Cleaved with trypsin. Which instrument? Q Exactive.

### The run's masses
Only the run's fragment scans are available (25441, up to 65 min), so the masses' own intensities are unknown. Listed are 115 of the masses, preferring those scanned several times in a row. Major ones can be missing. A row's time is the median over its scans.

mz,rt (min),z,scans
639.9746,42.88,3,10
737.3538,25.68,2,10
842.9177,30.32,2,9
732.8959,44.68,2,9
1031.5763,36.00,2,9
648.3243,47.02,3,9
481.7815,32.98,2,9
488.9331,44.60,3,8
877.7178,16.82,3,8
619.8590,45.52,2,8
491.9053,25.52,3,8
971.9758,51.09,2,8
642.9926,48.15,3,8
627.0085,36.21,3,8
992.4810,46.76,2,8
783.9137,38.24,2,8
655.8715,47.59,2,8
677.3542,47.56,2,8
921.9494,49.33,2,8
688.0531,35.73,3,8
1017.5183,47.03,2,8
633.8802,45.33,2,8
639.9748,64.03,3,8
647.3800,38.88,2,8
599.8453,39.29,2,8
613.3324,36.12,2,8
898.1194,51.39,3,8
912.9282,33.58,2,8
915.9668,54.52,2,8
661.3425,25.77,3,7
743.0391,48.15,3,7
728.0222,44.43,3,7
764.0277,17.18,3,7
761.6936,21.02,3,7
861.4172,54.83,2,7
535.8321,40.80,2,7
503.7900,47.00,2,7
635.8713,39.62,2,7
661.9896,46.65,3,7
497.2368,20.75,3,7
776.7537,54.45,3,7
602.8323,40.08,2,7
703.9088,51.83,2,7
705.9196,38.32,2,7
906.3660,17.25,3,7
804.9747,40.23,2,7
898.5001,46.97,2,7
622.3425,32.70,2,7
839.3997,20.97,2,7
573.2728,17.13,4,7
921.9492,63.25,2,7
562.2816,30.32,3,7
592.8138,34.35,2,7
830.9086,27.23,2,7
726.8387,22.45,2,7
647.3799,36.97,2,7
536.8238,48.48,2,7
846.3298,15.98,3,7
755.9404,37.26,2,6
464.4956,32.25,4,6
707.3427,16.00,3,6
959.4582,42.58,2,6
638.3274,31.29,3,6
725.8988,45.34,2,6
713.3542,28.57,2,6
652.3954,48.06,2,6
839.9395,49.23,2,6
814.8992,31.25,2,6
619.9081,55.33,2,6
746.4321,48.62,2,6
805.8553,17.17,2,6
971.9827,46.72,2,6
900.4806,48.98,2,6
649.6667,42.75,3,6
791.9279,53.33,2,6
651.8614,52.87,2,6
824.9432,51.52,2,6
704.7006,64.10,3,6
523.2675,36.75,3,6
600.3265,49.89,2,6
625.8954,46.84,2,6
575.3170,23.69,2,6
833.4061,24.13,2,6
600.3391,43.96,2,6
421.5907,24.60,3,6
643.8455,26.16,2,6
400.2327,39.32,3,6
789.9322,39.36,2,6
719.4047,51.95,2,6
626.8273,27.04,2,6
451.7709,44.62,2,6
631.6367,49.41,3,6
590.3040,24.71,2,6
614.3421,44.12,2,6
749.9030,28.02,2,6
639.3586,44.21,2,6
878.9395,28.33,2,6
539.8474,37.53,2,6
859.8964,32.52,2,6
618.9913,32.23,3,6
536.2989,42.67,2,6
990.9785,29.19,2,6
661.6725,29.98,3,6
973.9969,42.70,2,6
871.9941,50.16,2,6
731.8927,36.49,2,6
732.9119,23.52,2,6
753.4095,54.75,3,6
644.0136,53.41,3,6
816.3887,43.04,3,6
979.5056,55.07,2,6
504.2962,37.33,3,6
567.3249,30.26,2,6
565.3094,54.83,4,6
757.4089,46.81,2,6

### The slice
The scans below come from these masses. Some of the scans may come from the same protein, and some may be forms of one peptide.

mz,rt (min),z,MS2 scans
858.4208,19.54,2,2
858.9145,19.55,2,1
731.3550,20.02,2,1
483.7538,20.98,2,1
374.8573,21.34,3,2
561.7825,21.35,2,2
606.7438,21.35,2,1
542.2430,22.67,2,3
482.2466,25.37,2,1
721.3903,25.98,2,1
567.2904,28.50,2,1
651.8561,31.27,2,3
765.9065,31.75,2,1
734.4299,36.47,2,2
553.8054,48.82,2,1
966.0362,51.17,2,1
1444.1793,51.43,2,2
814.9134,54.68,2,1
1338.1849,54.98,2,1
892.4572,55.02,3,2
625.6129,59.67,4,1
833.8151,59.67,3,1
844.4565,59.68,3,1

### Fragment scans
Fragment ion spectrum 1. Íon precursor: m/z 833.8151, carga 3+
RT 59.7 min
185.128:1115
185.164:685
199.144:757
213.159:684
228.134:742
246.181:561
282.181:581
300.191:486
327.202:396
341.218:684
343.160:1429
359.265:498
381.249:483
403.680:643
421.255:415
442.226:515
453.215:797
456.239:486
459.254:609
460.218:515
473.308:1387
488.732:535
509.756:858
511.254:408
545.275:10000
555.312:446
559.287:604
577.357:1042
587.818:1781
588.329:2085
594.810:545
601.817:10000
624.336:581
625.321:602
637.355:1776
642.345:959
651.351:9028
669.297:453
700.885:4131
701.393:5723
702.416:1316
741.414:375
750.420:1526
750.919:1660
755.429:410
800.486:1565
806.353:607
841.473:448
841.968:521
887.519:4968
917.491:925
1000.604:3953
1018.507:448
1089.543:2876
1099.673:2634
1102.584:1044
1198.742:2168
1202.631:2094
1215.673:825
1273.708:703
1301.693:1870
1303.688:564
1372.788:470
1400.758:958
ID: IAVHRPQDGDLVVVLSVIDNLVK
P(correct): 99%
Other contenders: n/a
Peaks accounted for: 185.128 [b(2)], 185.164 [internal LV-CO], 199.144 [internal VV], 213.159 [internal LV], 228.134 [internal NL], 246.181 [y(2)], 282.181 [internal VLS-H2O], 300.191 [internal VLS], 327.202 [internal NLV], 343.160 [internal IDN], 359.265 [y(3)], 421.255 [b(4)], 442.226 [internal VIDN], 459.254 [b(8)^2+], 473.308 [y(4)], 545.275 [b(10)^2+], 577.357 [b(5)], 588.329 [y(5)], 601.817 [b(11)^2+], 642.345 [b(12)-H2O^2+], 651.351 [b(12)^2+], 700.885 [b(13)^2+], 701.393 [b(13)^2+ isotope], 741.414 [b(14)-H2O^2+], 750.420 [b(14)^2+], 750.919 [b(14)^2+ isotope], 800.486 [y(7)], 841.473 [b(16)-H2O^2+], 841.968 [b(16)-NH3^2+], 887.519 [y(8)], 917.491 [b(8)], 1000.604 [y(9)], 1089.543 [b(10)], 1099.673 [y(10)], 1198.742 [y(11)], 1202.631 [b(11)], 1273.708 [a(12)], 1301.693 [b(12)], 1400.758 [b(13)]

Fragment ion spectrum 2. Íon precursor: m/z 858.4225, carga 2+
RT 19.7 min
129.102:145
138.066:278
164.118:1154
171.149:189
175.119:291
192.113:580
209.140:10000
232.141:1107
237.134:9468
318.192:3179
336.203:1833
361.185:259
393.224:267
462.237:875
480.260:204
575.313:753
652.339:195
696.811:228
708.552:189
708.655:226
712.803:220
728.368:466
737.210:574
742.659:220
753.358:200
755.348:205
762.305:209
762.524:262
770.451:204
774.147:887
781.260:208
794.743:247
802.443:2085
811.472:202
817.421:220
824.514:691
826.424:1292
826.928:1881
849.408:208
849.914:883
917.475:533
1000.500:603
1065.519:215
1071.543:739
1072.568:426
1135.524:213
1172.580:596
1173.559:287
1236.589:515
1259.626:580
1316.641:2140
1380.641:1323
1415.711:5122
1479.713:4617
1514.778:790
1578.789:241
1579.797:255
ID: HVVGSTAM[Oxidation]DQVLTEGR
P(correct): 99%
Other contenders: n/a
Peaks accounted for: 175.119 [y(1)], 209.140 [a(2)], 232.141 [y(2)], 237.134 [b(2)], 318.192 [b(3)-H2O], 336.203 [b(3)], 361.185 [y(3)], 393.224 [b(4)], 462.237 [y(4)], 480.260 [b(5)], 575.313 [y(5)], 652.339 [b(7)], 802.443 [y(7)], 826.424 [parent-CH4SO^2+], 826.928 [parent-CH4SO^2+ isotope], 849.408 [parent-H2O^2+], 849.914 [parent-NH3^2+], 917.475 [y(8)], 1000.500 [y(9)-CH4SO], 1071.543 [y(10)-CH4SO], 1135.524 [y(10)], 1236.589 [y(11)], 1259.626 [y(12)-CH4SO], 1316.641 [y(13)-CH4SO], 1380.641 [y(13)], 1415.711 [y(14)-CH4SO], 1479.713 [y(14)], 1514.778 [y(15)-CH4SO], 1578.789 [y(15)], 1579.797 [y(15) isotope]

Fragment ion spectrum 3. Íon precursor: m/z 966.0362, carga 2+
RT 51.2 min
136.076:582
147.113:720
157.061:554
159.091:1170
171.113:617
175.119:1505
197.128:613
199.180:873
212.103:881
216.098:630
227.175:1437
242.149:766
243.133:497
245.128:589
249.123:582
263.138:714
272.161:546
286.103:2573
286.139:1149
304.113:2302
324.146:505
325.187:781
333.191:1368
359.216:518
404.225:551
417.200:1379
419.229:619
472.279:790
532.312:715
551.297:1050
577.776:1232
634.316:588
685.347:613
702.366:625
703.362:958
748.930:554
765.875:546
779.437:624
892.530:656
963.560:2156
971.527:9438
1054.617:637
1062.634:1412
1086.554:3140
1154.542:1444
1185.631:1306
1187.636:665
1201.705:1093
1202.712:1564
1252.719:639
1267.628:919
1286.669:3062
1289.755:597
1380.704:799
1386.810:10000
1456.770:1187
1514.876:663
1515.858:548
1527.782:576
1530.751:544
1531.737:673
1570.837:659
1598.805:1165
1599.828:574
ID: SSELQPNLVALQTIVYR
P(correct): 99%
Other contenders: n/a
Peaks accounted for: 136.076 [immonium Y], 157.061 [b(2)-H2O], 175.119 [y(1)], 286.103 [b(3)-H2O], 304.113 [b(3)], 325.187 [internal PNL], 417.200 [b(4)], 748.930 [y(13)-H2O^2+], 779.437 [y(6)], 892.530 [y(7)], 963.560 [y(8)], 1062.634 [y(9)], 1289.755 [y(11)], 1386.810 [y(12)], 1514.876 [y(13)]

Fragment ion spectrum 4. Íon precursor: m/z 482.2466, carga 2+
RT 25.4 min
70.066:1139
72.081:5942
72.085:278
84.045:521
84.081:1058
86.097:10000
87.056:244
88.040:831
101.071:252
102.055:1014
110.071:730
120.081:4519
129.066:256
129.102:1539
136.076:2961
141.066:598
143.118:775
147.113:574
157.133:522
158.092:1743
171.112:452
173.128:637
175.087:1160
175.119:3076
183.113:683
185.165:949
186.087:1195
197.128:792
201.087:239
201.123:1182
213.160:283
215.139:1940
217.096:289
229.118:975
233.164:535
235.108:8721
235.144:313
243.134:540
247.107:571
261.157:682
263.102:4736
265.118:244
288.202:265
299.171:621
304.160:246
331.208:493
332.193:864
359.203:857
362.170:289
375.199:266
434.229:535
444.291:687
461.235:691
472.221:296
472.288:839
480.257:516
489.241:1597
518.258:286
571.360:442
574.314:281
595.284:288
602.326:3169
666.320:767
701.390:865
ID: DFVLNAER
P(correct): 99%
Other contenders: n/a
Peaks accounted for: 72.081 [immonium V], 84.045 [immonium E-H2O], 86.097 [immonium L/I], 87.056 [immonium N], 88.040 [a(1)], 102.055 [immonium E], 120.081 [immonium F], 158.092 [y(1)-NH3], 175.119 [y(1)], 185.165 [internal VL-CO], 186.087 [internal NA], 201.087 [internal AE], 213.160 [internal VL], 235.108 [a(2)], 263.102 [b(2)], 299.171 [internal LNA], 304.160 [y(2)], 362.170 [b(3)], 375.199 [y(3)], 489.241 [y(4)], 602.326 [y(5)], 701.390 [y(6)]

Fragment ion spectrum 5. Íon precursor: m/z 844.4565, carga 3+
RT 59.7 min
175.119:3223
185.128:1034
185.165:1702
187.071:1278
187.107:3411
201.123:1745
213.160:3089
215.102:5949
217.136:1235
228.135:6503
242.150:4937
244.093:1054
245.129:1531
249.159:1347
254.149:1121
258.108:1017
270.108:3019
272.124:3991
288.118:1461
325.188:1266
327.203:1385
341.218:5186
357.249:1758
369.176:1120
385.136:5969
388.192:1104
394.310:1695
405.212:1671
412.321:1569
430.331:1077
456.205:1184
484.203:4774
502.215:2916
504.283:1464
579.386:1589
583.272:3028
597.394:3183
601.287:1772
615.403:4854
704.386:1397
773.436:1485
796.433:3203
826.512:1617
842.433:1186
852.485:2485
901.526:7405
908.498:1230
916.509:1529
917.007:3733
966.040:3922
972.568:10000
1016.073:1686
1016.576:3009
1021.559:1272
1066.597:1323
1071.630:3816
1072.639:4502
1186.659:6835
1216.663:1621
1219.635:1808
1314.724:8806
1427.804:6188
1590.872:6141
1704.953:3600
ID: VDGETVVQLYIQDVAGSMIRPIK
P(correct): 99%
Other contenders: n/a
Peaks accounted for: 187.071 [internal GE], 187.107 [a(2)], 201.123 [internal TV], 215.102 [b(2)], 228.135 [internal VQ], 242.150 [internal QL], 244.093 [internal QD], 270.108 [internal GET-H2O], 272.124 [b(3)], 288.118 [internal GET], 327.203 [internal VVQ], 341.218 [internal VQL], 357.249 [y(3)], 405.212 [internal QLY], 484.203 [b(5)-H2O], 502.215 [b(5)], 504.283 [internal VQLY], 583.272 [b(6)-H2O], 601.287 [b(6)], 826.512 [y(7)-H2O], 852.485 [y(15)^2+], 901.526 [y(8)], 916.509 [y(16)^2+], 966.040 [y(17)^2+], 972.568 [y(9)], 1071.630 [y(10)], 1072.639 [y(10) isotope], 1186.659 [y(11)], 1216.663 [y(22)^2+], 1314.724 [y(12)], 1427.804 [y(13)], 1590.872 [y(14)]

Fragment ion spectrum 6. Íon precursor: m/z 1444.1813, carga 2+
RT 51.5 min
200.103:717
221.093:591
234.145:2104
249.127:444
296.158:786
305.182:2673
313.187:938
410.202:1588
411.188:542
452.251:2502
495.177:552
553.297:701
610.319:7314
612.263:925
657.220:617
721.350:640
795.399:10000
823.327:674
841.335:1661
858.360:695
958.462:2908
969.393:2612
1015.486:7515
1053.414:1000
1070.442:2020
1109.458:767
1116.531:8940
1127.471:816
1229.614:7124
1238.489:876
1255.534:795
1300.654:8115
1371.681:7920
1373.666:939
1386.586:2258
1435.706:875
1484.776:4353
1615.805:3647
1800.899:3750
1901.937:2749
ID: QAIDSDNNQTGQMLAALTGYGQGTFASK
P(correct): 99%
Other contenders: n/a
Peaks accounted for: 200.103 [b(2)], 221.093 [internal GY], 234.145 [y(2)], 296.158 [b(3)-NH3], 305.182 [y(3)], 313.187 [b(3)], 410.202 [b(4)-H2O], 411.188 [b(4)-NH3], 452.251 [y(4)], 553.297 [y(5)], 610.319 [y(6)], 612.263 [b(6)-H2O], 721.350 [y(7)-NH3], 795.399 [y(8)], 841.335 [b(8)-NH3], 858.360 [b(8)], 958.462 [y(9)], 969.393 [b(9)-NH3], 1015.486 [y(10)], 1070.442 [b(10)-NH3], 1116.531 [y(11)], 1127.471 [b(11)-NH3], 1229.614 [y(12)], 1300.654 [y(13)], 1371.681 [y(14)], 1484.776 [y(15)], 1615.805 [y(16)], 1800.899 [y(18)], 1901.937 [y(19)]

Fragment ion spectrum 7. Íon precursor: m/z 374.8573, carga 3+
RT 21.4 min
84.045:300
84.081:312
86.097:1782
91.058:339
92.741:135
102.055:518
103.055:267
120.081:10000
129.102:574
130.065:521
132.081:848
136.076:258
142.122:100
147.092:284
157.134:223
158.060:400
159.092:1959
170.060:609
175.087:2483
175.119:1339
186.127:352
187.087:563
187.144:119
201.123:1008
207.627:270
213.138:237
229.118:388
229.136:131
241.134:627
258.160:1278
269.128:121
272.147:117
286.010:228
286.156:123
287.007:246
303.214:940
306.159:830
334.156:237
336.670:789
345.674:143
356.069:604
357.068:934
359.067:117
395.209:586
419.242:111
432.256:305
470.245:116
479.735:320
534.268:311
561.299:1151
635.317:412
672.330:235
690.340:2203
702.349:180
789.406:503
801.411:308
ID: FWVEEEKR
P(correct): 98%
Other contenders: n/a
Peaks accounted for: 84.045 [immonium E-H2O], 84.081 [immonium K-NH3], 102.055 [immonium E], 120.081 [immonium F], 159.092 [immonium W], 175.119 [y(1)], 201.123 [internal VE-CO], 207.627 [y(3)-H2O^2+], 229.118 [internal VE], 258.160 [internal WV-CO], 272.147 [y(4)-H2O^2+], 286.156 [internal WV], 303.214 [y(2)], 306.159 [a(2)], 334.156 [b(2)], 336.670 [y(5)-H2O^2+], 345.674 [y(5)^2+], 395.209 [y(6)^2+], 432.256 [y(3)], 479.735 [y(7)-NH3^2+], 561.299 [y(4)], 672.330 [y(5)-H2O], 690.340 [y(5)], 789.406 [y(6)]

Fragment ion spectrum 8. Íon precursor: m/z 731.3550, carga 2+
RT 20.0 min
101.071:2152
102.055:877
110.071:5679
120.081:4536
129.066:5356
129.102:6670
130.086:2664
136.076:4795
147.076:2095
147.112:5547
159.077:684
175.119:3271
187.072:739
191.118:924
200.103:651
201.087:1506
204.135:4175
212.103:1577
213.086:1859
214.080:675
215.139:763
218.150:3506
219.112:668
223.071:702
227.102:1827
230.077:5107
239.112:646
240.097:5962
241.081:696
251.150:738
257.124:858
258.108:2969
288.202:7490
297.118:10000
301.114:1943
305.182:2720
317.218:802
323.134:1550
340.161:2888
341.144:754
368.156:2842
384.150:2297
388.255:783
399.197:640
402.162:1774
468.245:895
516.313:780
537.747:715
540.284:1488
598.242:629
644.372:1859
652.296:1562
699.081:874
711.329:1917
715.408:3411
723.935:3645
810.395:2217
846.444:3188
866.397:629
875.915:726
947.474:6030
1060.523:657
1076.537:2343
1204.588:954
ID: NDATLHVDQYTGK
P(correct): 99%
Other contenders: n/a
Peaks accounted for: 101.071 [immonium Q], 110.071 [immonium H], 129.102 [y(1)-H2O], 130.086 [y(1)-NH3], 136.076 [immonium Y], 147.112 [y(1)], 204.135 [y(2)], 230.077 [b(2)], 301.114 [b(3)], 305.182 [y(3)], 384.150 [b(4)-H2O], 402.162 [b(4)], 468.245 [y(4)], 652.296 [b(6)], 711.329 [y(6)], 810.395 [y(7)], 866.397 [b(8)]

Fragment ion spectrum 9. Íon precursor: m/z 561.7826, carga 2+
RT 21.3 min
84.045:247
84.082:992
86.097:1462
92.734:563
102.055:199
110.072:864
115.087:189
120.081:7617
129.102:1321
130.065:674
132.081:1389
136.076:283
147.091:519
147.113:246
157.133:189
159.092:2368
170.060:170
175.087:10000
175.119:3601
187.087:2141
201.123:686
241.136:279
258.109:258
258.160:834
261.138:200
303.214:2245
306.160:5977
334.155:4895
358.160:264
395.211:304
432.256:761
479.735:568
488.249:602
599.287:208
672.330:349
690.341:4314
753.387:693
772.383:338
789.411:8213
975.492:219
Same neutral mass as scan 7, in a different charge state and at about the same time. The peaks in common include scan 7's b(2), y(1), y(2), y(3), y(5), y(6) and y(6)^2+.
ID: FWVEEEKR
P(correct): 99%
Other contenders: n/a
Peaks accounted for: 84.045 [immonium E-H2O], 84.082 [immonium K-NH3], 102.055 [immonium E], 120.081 [immonium F], 159.092 [immonium W], 175.119 [y(1)], 303.214 [y(2)], 306.160 [a(2)], 334.155 [b(2)], 358.160 [internal VEE], 395.211 [y(6)^2+], 432.256 [y(3)], 479.735 [y(7)-NH3^2+], 488.249 [y(7)^2+], 672.330 [y(5)-H2O], 690.341 [y(5)], 772.383 [y(6)-NH3], 789.411 [y(6)], 975.492 [y(7)]

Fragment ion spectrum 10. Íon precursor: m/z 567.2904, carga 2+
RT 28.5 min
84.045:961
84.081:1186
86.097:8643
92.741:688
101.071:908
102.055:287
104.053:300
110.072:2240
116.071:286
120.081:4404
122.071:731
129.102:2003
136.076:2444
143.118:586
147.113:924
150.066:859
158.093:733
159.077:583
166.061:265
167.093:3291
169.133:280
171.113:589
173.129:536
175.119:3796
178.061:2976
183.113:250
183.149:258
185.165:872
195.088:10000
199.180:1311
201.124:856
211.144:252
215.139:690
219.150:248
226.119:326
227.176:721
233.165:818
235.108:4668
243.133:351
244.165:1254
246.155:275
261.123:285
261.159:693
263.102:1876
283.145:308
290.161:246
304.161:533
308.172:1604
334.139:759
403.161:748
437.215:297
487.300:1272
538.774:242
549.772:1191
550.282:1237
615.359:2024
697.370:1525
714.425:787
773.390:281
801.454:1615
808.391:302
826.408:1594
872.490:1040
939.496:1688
ID: GHLEFFVER
P(correct): 99%
Other contenders: n/a
Peaks accounted for: 84.045 [immonium E-H2O], 86.097 [immonium L/I], 102.055 [immonium E], 110.072 [immonium H], 120.081 [immonium F], 158.093 [y(1)-NH3], 167.093 [a(2)], 175.119 [y(1)], 195.088 [b(2)], 215.139 [internal LE-CO], 243.133 [internal LE], 290.161 [b(3)-H2O], 304.161 [y(2)], 308.172 [b(3)], 437.215 [b(4)], 697.370 [y(5)], 808.391 [y(6)-H2O], 826.408 [y(6)], 939.496 [y(7)]

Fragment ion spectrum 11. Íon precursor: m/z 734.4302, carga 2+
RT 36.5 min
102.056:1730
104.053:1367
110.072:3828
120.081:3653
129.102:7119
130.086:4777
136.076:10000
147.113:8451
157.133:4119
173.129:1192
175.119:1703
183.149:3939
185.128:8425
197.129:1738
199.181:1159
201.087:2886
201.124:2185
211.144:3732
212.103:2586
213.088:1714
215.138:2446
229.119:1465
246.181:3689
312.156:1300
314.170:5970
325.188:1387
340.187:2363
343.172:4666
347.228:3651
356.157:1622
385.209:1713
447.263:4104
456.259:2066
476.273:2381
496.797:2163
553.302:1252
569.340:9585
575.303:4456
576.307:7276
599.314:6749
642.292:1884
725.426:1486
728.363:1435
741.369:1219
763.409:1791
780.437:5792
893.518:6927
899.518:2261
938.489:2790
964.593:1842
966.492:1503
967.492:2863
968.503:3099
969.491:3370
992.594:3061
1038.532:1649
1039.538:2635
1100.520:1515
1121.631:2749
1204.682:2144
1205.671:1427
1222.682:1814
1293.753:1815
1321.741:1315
ID: RADLIPNLVETVK
P(correct): 99%
Other contenders: n/a
Peaks accounted for: 102.056 [immonium E], 129.102 [y(1)-H2O], 130.086 [y(1)-NH3], 147.113 [y(1)], 246.181 [y(2)], 325.188 [b(6)-NH3^2+], 343.172 [b(3)], 347.228 [y(3)], 447.263 [b(8)^2+], 456.259 [b(4)], 476.273 [y(4)], 496.797 [b(9)^2+], 569.340 [b(5)], 725.426 [parent-H2O^2+], 763.409 [b(7)-NH3], 780.437 [b(7)], 893.518 [b(8)], 899.518 [y(8)], 964.593 [a(9)], 992.594 [b(9)], 1121.631 [b(10)], 1222.682 [b(11)], 1293.753 [y(12)-H2O], 1321.741 [b(12)]
Probable co-eluting peptide: GQYGHVVIDMYPLEPGSNPK (3+, m/z 734.36): 599.314 [y(6)], 741.369 [b(7)], 938.489 [y(9)], 1100.520 [b(10)]

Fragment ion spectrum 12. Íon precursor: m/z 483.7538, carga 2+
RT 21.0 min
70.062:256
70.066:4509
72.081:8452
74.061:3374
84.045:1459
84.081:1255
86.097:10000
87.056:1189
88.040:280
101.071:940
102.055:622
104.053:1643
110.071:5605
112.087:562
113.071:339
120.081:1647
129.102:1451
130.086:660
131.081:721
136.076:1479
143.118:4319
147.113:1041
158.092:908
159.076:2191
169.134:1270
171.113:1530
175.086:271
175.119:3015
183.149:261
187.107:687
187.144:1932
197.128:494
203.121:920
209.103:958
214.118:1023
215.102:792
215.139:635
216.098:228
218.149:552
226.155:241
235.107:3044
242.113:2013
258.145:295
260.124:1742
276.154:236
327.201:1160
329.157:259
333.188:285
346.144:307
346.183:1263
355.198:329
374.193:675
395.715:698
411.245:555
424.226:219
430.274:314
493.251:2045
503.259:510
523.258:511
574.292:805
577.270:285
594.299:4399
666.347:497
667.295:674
ID: TGTITFGNR
P(correct): 99%
Other contenders: n/a
Peaks accounted for: 74.061 [a(1)], 86.097 [immonium L/I], 87.056 [immonium N], 112.087 [immonium R-NH3], 120.081 [immonium F], 131.081 [a(2)], 158.092 [y(1)-NH3], 159.076 [b(2)], 175.119 [y(1)], 242.113 [b(3)-H2O], 260.124 [b(3)], 329.157 [y(3)-NH3], 346.183 [y(3)], 355.198 [b(4)-H2O], 395.715 [y(7)-H2O^2+], 424.226 [y(8)-H2O^2+], 493.251 [y(4)], 577.270 [y(5)-NH3], 594.299 [y(5)]

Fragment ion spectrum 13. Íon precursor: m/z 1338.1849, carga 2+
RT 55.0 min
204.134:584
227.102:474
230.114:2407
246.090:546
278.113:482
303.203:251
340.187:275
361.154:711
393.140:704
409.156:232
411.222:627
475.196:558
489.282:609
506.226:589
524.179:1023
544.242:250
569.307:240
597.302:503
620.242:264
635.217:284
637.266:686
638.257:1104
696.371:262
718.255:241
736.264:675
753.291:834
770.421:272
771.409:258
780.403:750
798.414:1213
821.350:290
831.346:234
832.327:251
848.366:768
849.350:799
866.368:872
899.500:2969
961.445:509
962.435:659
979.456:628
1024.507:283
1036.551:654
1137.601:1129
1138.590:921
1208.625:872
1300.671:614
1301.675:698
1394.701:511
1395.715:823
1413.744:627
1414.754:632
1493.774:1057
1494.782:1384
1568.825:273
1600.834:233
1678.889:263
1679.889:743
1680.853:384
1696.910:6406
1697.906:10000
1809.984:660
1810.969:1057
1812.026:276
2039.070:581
ID: TQMNYDLIPSVIYTHPEIAWVGK
P(correct): 99%
Other contenders: n/a
Peaks accounted for: 204.134 [y(2)], 227.102 [internal PE], 230.114 [b(2)], 246.090 [internal MN], 278.113 [internal NY], 303.203 [y(3)], 340.187 [internal PEI], 361.154 [b(3)], 393.140 [internal NYD], 409.156 [internal MNY], 411.222 [internal PEIA], 475.196 [b(4)], 489.282 [y(4)], 506.226 [internal NYDL], 524.179 [internal MNYD], 597.302 [internal PEIAW], 638.257 [b(5)], 696.371 [internal PEIAWV], 736.264 [b(6)-NH3], 753.291 [b(6)], 848.366 [b(7)-H2O], 849.350 [b(7)-NH3], 866.368 [b(7)], 899.500 [y(8)], 961.445 [b(8)-H2O], 962.435 [b(8)-NH3], 979.456 [b(8)], 1036.551 [y(9)], 1137.601 [y(10)], 1300.671 [y(11)], 1301.675 [y(11) isotope], 1413.744 [y(12)], 1414.754 [y(12) isotope], 1678.889 [y(15)-H2O], 1679.889 [y(15)-NH3], 1696.910 [y(15)], 1697.906 [y(15) isotope], 1809.984 [y(16)]

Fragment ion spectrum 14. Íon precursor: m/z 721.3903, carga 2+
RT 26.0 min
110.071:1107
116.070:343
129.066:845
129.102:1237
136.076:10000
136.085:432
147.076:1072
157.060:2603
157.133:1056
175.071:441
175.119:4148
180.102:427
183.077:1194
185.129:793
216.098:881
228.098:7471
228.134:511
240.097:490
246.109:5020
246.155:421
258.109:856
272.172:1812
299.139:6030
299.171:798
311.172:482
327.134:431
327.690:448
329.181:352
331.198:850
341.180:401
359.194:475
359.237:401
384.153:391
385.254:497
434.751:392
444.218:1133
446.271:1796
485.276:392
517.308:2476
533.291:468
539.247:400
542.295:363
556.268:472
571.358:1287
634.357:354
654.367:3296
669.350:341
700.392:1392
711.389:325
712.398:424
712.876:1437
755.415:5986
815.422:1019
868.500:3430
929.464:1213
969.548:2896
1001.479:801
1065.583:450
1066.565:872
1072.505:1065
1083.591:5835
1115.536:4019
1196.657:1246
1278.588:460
ID: SSALNTLTHASLAR
P(correct): 99%
Other contenders: n/a
Peaks accounted for: 110.071 [immonium H], 147.076 [a(2)], 157.060 [b(2)-H2O], 157.133 [internal AL-CO], 175.071 [b(2)], 175.119 [y(1)], 185.129 [internal AL], 216.098 [internal NT], 228.098 [b(3)-H2O], 228.134 [internal LN], 246.109 [b(3)], 246.155 [y(2)], 299.171 [internal ALN], 311.172 [internal LNT-H2O], 329.181 [internal LNT], 331.198 [a(4)], 341.180 [b(4)-H2O], 359.194 [b(4)], 359.237 [y(3)], 434.751 [y(8)^2+], 446.271 [y(4)], 485.276 [y(9)^2+], 517.308 [y(5)], 533.291 [y(10)-H2O^2+], 542.295 [y(10)^2+], 556.268 [b(6)-H2O], 634.357 [y(12)^2+], 654.367 [y(6)], 669.350 [b(7)-H2O], 712.876 [parent-NH3^2+], 755.415 [y(7)], 868.500 [y(8)], 969.548 [y(9)], 1065.583 [y(10)-H2O], 1066.565 [y(10)-NH3], 1083.591 [y(10)], 1196.657 [y(11)]
Probable co-eluting peptide: YYGENDESVLPR (2+, m/z 721.33): 272.172 [y(2)], 327.134 [b(2)], 384.153 [b(3)], 385.254 [y(3)], 571.358 [y(5)], 815.422 [y(7)], 929.464 [y(8)], 1115.536 [y(10)], 1278.588 [y(11)]

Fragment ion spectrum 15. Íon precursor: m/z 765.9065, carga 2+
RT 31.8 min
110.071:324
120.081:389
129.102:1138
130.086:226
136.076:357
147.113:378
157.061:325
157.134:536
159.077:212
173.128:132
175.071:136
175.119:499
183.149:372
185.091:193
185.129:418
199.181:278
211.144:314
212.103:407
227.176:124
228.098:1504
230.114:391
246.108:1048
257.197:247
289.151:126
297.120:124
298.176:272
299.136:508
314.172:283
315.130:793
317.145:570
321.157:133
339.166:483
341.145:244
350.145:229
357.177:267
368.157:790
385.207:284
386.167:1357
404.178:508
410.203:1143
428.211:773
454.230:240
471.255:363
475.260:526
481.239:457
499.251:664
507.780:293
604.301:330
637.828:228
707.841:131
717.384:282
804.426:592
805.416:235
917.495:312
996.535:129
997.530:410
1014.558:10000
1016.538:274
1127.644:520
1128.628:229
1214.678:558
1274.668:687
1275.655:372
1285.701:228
ID: SSAASIPLSIEAQTR
P(correct): 99%
Other contenders: n/a
Peaks accounted for: 157.061 [b(2)-H2O], 159.077 [internal SA], 175.071 [b(2)], 175.119 [y(1)], 183.149 [internal IP-CO], 211.144 [internal IP], 212.103 [internal QT-H2O], 228.098 [b(3)-H2O], 230.114 [internal QT], 246.108 [b(3)], 289.151 [a(4)], 298.176 [internal SIP], 299.136 [b(4)-H2O], 314.172 [internal IEA], 317.145 [b(4)], 386.167 [b(5)-H2O], 404.178 [b(5)], 475.260 [y(4)], 499.251 [b(6)-H2O], 507.780 [y(9)^2+], 604.301 [y(5)], 717.384 [y(6)], 804.426 [y(7)], 917.495 [y(8)], 996.535 [y(9)-H2O], 997.530 [y(9)-NH3], 1014.558 [y(9)], 1127.644 [y(10)], 1214.678 [y(11)], 1285.701 [y(12)]

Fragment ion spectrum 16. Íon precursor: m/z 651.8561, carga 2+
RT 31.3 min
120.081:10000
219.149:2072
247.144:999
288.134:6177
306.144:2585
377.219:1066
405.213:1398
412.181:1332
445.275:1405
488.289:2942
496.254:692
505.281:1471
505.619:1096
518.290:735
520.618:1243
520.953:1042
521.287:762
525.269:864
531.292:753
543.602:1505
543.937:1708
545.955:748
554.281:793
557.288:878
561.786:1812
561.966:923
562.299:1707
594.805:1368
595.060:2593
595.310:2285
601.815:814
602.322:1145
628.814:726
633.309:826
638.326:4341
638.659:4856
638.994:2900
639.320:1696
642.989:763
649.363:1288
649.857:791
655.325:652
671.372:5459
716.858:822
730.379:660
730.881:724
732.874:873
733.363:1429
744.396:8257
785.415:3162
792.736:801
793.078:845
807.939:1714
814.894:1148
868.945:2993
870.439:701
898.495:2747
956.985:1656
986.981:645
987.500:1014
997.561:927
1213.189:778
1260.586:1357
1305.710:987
ID: GTFVINPEGQIK
P(correct): 90%
Other contenders: n/a
Peaks accounted for: 120.081 [immonium F], 288.134 [b(3)-H2O], 306.144 [b(3)], 377.219 [a(4)], 405.213 [b(4)], 412.181 [internal PEGQ], 445.275 [y(4)], 518.290 [b(5)], 525.269 [internal PEGQI], 557.288 [y(5)-NH3], 671.372 [y(6)], 785.415 [y(7)], 898.495 [y(8)], 997.561 [y(9)]

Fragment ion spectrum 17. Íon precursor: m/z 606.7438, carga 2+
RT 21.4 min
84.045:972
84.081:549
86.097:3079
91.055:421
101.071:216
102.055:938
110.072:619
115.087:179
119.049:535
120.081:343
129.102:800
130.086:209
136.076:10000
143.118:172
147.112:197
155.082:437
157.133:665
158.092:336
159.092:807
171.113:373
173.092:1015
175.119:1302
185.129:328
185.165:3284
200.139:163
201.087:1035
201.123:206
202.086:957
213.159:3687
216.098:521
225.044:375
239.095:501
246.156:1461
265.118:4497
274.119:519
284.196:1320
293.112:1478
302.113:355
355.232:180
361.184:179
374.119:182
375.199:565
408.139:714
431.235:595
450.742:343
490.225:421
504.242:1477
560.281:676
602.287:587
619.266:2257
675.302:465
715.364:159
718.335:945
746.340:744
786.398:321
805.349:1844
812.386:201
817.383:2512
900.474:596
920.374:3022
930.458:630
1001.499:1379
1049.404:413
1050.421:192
ID: YEDWDEEAR
P(correct): 99%
Other contenders: n/a
Peaks accounted for: 84.045 [immonium E-H2O], 102.055 [immonium E], 136.076 [immonium Y], 158.092 [y(1)-NH3], 159.092 [immonium W], 173.092 [internal EA-CO], 175.119 [y(1)], 201.087 [internal EA], 246.156 [y(2)], 265.118 [a(2)], 274.119 [internal DW-CO], 293.112 [b(2)], 302.113 [internal DW], 374.119 [internal DEE], 375.199 [y(3)], 408.139 [b(3)], 504.242 [y(4)], 619.266 [y(5)], 805.349 [y(6)], 920.374 [y(7)]
Probable co-eluting peptide: IVAIAADEAGQR (2+, m/z 607.33): 213.159 [b(2)], 284.196 [b(3)], 431.235 [y(4)], 560.281 [y(5)], 675.302 [y(6)], 746.340 [y(7)], 817.383 [y(8)], 930.458 [y(9)], 1001.499 [y(10)]

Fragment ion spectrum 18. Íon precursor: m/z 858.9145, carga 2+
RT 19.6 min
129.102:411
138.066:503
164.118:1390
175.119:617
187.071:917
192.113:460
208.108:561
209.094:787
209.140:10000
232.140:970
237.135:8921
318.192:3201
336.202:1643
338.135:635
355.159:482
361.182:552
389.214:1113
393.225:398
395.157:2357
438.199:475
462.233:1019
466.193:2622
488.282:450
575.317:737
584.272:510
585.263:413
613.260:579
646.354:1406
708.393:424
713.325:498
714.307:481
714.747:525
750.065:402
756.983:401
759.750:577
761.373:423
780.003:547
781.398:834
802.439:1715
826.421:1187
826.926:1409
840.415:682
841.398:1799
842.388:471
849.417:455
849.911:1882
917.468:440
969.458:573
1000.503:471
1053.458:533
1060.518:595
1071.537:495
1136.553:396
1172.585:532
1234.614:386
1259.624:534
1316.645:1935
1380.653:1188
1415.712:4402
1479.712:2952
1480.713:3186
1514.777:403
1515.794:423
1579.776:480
ID: HVVGSTAM[Oxidation]DQVLTEGR picked at isotope +1
P(correct): 55%
Other contenders: n/a
Peaks accounted for: 175.119 [y(1)], 187.071 [internal EG], 209.140 [a(2)], 232.140 [y(2)], 237.135 [b(2)], 318.192 [b(3)-H2O], 336.202 [b(3)], 361.182 [y(3)], 393.225 [b(4)], 462.233 [y(4)], 575.317 [y(5)], 802.439 [y(7)], 826.421 [parent-CH4SO^2+], 826.926 [parent-CH4SO^2+ isotope], 849.417 [parent-H2O^2+], 849.911 [parent-NH3^2+], 917.468 [y(8)], 1000.503 [y(9)-CH4SO], 1071.537 [y(10)-CH4SO], 1172.585 [y(11)-CH4SO], 1259.624 [y(12)-CH4SO], 1316.645 [y(13)-CH4SO], 1380.653 [y(13)], 1415.712 [y(14)-CH4SO], 1479.712 [y(14)], 1480.713 [y(14) isotope], 1514.777 [y(15)-CH4SO], 1515.794 [y(15)-CH4SO isotope]

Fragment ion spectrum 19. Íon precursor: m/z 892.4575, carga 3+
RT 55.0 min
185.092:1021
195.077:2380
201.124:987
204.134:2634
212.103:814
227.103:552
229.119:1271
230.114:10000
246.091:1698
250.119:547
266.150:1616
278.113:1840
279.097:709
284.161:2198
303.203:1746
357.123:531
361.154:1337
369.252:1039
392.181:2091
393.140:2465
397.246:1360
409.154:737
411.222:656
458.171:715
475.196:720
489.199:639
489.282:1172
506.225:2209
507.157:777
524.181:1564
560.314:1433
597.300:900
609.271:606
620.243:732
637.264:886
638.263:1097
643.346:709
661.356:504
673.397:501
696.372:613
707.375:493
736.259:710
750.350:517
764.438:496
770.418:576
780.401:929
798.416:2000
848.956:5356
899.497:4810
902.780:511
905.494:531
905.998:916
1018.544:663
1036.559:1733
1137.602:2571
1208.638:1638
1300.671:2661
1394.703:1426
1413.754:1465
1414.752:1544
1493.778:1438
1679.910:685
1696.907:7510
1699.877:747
Same neutral mass as scan 13, at another charge and at about the same time. Recurring here: scan 13's y(3), y(4), y(8), y(9), y(10), y(11), y(12) and y(15).
ID: TQMNYDLIPSVIYTHPEIAWVGK
P(correct): 99%
Other contenders: n/a
Peaks accounted for: 185.092 [internal PS], 201.124 [internal DL-CO], 204.134 [y(2)], 212.103 [b(2)-H2O], 227.103 [internal PE], 229.119 [internal DL], 230.114 [b(2)], 246.091 [internal MN], 250.119 [internal NY-CO], 266.150 [internal PSV-H2O], 278.113 [internal NY], 279.097 [internal YD], 284.161 [internal PSV], 303.203 [y(3)], 361.154 [b(3)], 392.181 [internal YDL], 393.140 [internal NYD], 397.246 [internal IPSV], 409.154 [internal MNY], 411.222 [internal PEIA], 458.171 [b(4)-NH3], 475.196 [b(4)], 489.282 [y(4)], 506.225 [internal NYDL], 524.181 [internal MNYD], 560.314 [y(5)], 597.300 [internal PEIAW], 620.243 [b(5)-H2O], 638.263 [b(5)], 661.356 [internal PSVIYT], 673.397 [y(6)], 696.372 [internal PEIAWV], 707.375 [y(12)^2+], 736.259 [b(6)-NH3], 848.956 [y(15)^2+], 899.497 [y(8)], 905.494 [y(16)^2+], 905.998 [y(16)^2+ isotope], 1018.544 [y(9)-H2O], 1036.559 [y(9)], 1137.602 [y(10)], 1300.671 [y(11)], 1413.754 [y(12)], 1414.752 [y(12) isotope], 1696.907 [y(15)]

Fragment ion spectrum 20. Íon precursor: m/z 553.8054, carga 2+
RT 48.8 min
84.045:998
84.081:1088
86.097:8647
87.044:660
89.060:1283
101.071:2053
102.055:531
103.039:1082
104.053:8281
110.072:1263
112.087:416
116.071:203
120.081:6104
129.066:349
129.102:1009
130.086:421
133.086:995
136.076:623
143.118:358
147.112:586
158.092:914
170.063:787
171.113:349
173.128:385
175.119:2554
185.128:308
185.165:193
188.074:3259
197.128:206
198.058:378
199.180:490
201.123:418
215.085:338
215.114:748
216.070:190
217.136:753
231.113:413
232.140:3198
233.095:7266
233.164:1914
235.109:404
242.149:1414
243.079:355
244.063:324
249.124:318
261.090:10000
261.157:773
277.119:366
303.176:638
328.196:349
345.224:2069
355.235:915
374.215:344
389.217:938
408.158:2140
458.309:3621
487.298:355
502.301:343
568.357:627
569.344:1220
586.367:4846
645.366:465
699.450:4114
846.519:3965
ID: MEFLQLIGR
P(correct): 99%
Other contenders: n/a
Peaks accounted for: 84.045 [immonium E-H2O], 86.097 [immonium L/I], 101.071 [immonium Q], 102.055 [immonium E], 104.053 [immonium M], 112.087 [immonium R-NH3], 120.081 [immonium F], 143.118 [internal IG-CO], 158.092 [y(1)-NH3], 171.113 [internal IG], 175.119 [y(1)], 215.114 [y(2)-NH3], 232.140 [y(2)], 233.095 [a(2)], 233.164 [internal FL-CO], 242.149 [internal LQ], 243.079 [b(2)-H2O], 249.124 [internal EF-CO], 261.090 [b(2)], 261.157 [internal FL], 277.119 [internal EF], 328.196 [y(3)-NH3], 345.224 [y(3)], 355.235 [internal LQL], 389.217 [internal FLQ], 408.158 [b(3)], 458.309 [y(4)], 502.301 [internal FLQL], 569.344 [y(5)-NH3], 586.367 [y(5)], 699.450 [y(6)], 846.519 [y(7)]

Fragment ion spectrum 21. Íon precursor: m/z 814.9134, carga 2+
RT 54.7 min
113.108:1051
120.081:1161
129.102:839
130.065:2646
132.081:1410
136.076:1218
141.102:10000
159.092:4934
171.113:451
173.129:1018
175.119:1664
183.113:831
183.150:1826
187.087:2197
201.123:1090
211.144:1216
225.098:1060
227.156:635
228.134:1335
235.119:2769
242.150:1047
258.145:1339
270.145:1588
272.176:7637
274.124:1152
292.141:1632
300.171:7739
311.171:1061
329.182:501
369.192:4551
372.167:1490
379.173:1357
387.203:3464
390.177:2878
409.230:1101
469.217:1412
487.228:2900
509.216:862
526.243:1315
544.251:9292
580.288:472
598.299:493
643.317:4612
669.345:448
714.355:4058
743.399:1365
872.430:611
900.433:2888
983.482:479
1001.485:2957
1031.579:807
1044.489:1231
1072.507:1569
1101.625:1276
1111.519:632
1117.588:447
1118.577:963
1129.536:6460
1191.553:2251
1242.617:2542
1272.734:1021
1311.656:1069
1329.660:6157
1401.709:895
ID: IWSLGATWAVGPHSF
P(correct): 99%
Other contenders: n/a
Peaks accounted for: 120.081 [immonium F], 159.092 [immonium W], 171.113 [internal LG], 173.129 [internal SL-CO], 183.113 [internal SL-H2O], 201.123 [internal SL], 225.098 [internal HS], 228.134 [internal AVG], 235.119 [internal PH], 242.150 [internal LGA], 258.145 [internal SLG], 272.176 [a(2)], 292.141 [internal GPH], 300.171 [b(2)], 329.182 [internal SLGA], 369.192 [b(3)-H2O], 372.167 [y(3)-H2O], 379.173 [internal GPHS], 387.203 [b(3)], 390.177 [y(3)], 469.217 [y(4)-H2O], 487.228 [y(4)], 526.243 [y(5)-H2O], 544.251 [y(5)], 643.317 [y(6)], 714.355 [y(7)], 900.433 [y(8)], 983.482 [y(9)-H2O], 1001.485 [y(9)], 1072.507 [y(10)], 1111.519 [y(11)-H2O], 1129.536 [y(11)], 1242.617 [y(12)], 1311.656 [y(13)-H2O], 1329.660 [y(13)]

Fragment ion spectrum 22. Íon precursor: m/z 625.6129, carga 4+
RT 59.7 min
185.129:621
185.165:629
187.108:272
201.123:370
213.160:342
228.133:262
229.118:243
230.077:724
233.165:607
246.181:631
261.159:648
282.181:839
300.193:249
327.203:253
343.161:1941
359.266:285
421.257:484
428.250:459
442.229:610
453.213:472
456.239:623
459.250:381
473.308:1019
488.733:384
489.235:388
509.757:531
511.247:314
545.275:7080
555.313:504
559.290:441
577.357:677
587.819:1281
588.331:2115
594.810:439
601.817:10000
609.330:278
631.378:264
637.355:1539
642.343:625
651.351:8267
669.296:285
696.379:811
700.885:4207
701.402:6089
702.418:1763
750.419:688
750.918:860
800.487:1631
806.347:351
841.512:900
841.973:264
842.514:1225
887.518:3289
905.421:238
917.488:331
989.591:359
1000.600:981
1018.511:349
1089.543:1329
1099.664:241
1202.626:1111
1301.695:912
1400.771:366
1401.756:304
The same neutral mass as scan 1, at another charge and at about the same time. The peaks in common include that scan's y(2), y(3), y(4), y(5), y(7), y(8), y(9) and y(10).
ID: IAVHRPQDGDLVVVLSVIDNLVK
P(correct): 99%
Other contenders: n/a
Peaks accounted for: 185.129 [b(2)], 185.165 [internal LV-CO], 187.108 [internal SV], 201.123 [internal LS], 213.160 [internal LV], 228.133 [internal NL], 229.118 [internal DL], 230.077 [internal DN], 246.181 [y(2)], 282.181 [internal VLS-H2O], 300.193 [internal VLS], 327.203 [internal NLV], 343.161 [internal IDN], 359.266 [y(3)], 421.257 [b(4)], 442.229 [internal VIDN], 459.250 [b(8)^2+], 473.308 [y(4)], 545.275 [b(10)^2+], 577.357 [b(5)], 588.331 [y(5)], 601.817 [b(11)^2+], 642.343 [b(12)-H2O^2+], 651.351 [b(12)^2+], 700.885 [b(13)^2+], 750.419 [b(14)^2+], 750.918 [b(14)^2+ isotope], 800.487 [y(7)], 887.518 [y(8)], 917.488 [b(8)], 1000.600 [y(9)], 1089.543 [b(10)], 1099.664 [y(10)], 1202.626 [b(11)], 1301.695 [b(12)], 1400.771 [b(13)]

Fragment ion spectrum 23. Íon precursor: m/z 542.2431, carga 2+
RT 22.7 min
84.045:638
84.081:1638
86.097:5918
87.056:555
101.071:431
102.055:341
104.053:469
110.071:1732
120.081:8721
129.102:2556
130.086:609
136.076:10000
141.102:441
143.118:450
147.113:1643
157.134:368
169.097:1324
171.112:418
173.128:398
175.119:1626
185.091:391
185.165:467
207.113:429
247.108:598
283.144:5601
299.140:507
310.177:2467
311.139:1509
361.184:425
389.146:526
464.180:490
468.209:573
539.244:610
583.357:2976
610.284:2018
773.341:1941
ID: FYYAGGDYK
P(correct): 99%
Other contenders: n/a
Peaks accounted for: 84.081 [immonium K-NH3], 120.081 [immonium F], 129.102 [y(1)-H2O], 130.086 [y(1)-NH3], 136.076 [immonium Y], 147.113 [y(1)], 283.144 [a(2)], 310.177 [y(2)], 311.139 [b(2)], 539.244 [y(5)], 610.284 [y(6)], 773.341 [y(7)]

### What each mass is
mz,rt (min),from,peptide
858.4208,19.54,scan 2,HVVGSTAM[Oxidation]DQVLTEGR
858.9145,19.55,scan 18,HVVGSTAM[Oxidation]DQVLTEGR picked at isotope +1 (uncertain)
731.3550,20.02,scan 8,NDATLHVDQYTGK
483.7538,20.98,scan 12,TGTITFGNR
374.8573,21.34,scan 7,FWVEEEKR
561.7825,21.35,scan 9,FWVEEEKR
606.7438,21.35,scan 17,YEDWDEEAR
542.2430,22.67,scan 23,FYYAGGDYK
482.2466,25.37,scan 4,DFVLNAER
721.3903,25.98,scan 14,SSALNTLTHASLAR
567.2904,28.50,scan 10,GHLEFFVER
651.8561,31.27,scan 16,GTFVINPEGQIK
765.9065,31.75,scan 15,SSAASIPLSIEAQTR
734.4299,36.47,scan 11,RADLIPNLVETVK
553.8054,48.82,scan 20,MEFLQLIGR
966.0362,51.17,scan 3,SSELQPNLVALQTIVYR
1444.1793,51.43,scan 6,QAIDSDNNQTGQMLAALTGYGQGTFASK
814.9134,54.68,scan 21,IWSLGATWAVGPHSF
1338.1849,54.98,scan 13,TQMNYDLIPSVIYTHPEIAWVGK
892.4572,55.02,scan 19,TQMNYDLIPSVIYTHPEIAWVGK
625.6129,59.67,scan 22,IAVHRPQDGDLVVVLSVIDNLVK
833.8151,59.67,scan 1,IAVHRPQDGDLVVVLSVIDNLVK
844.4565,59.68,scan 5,VDGETVVQLYIQDVAGSMIRPIK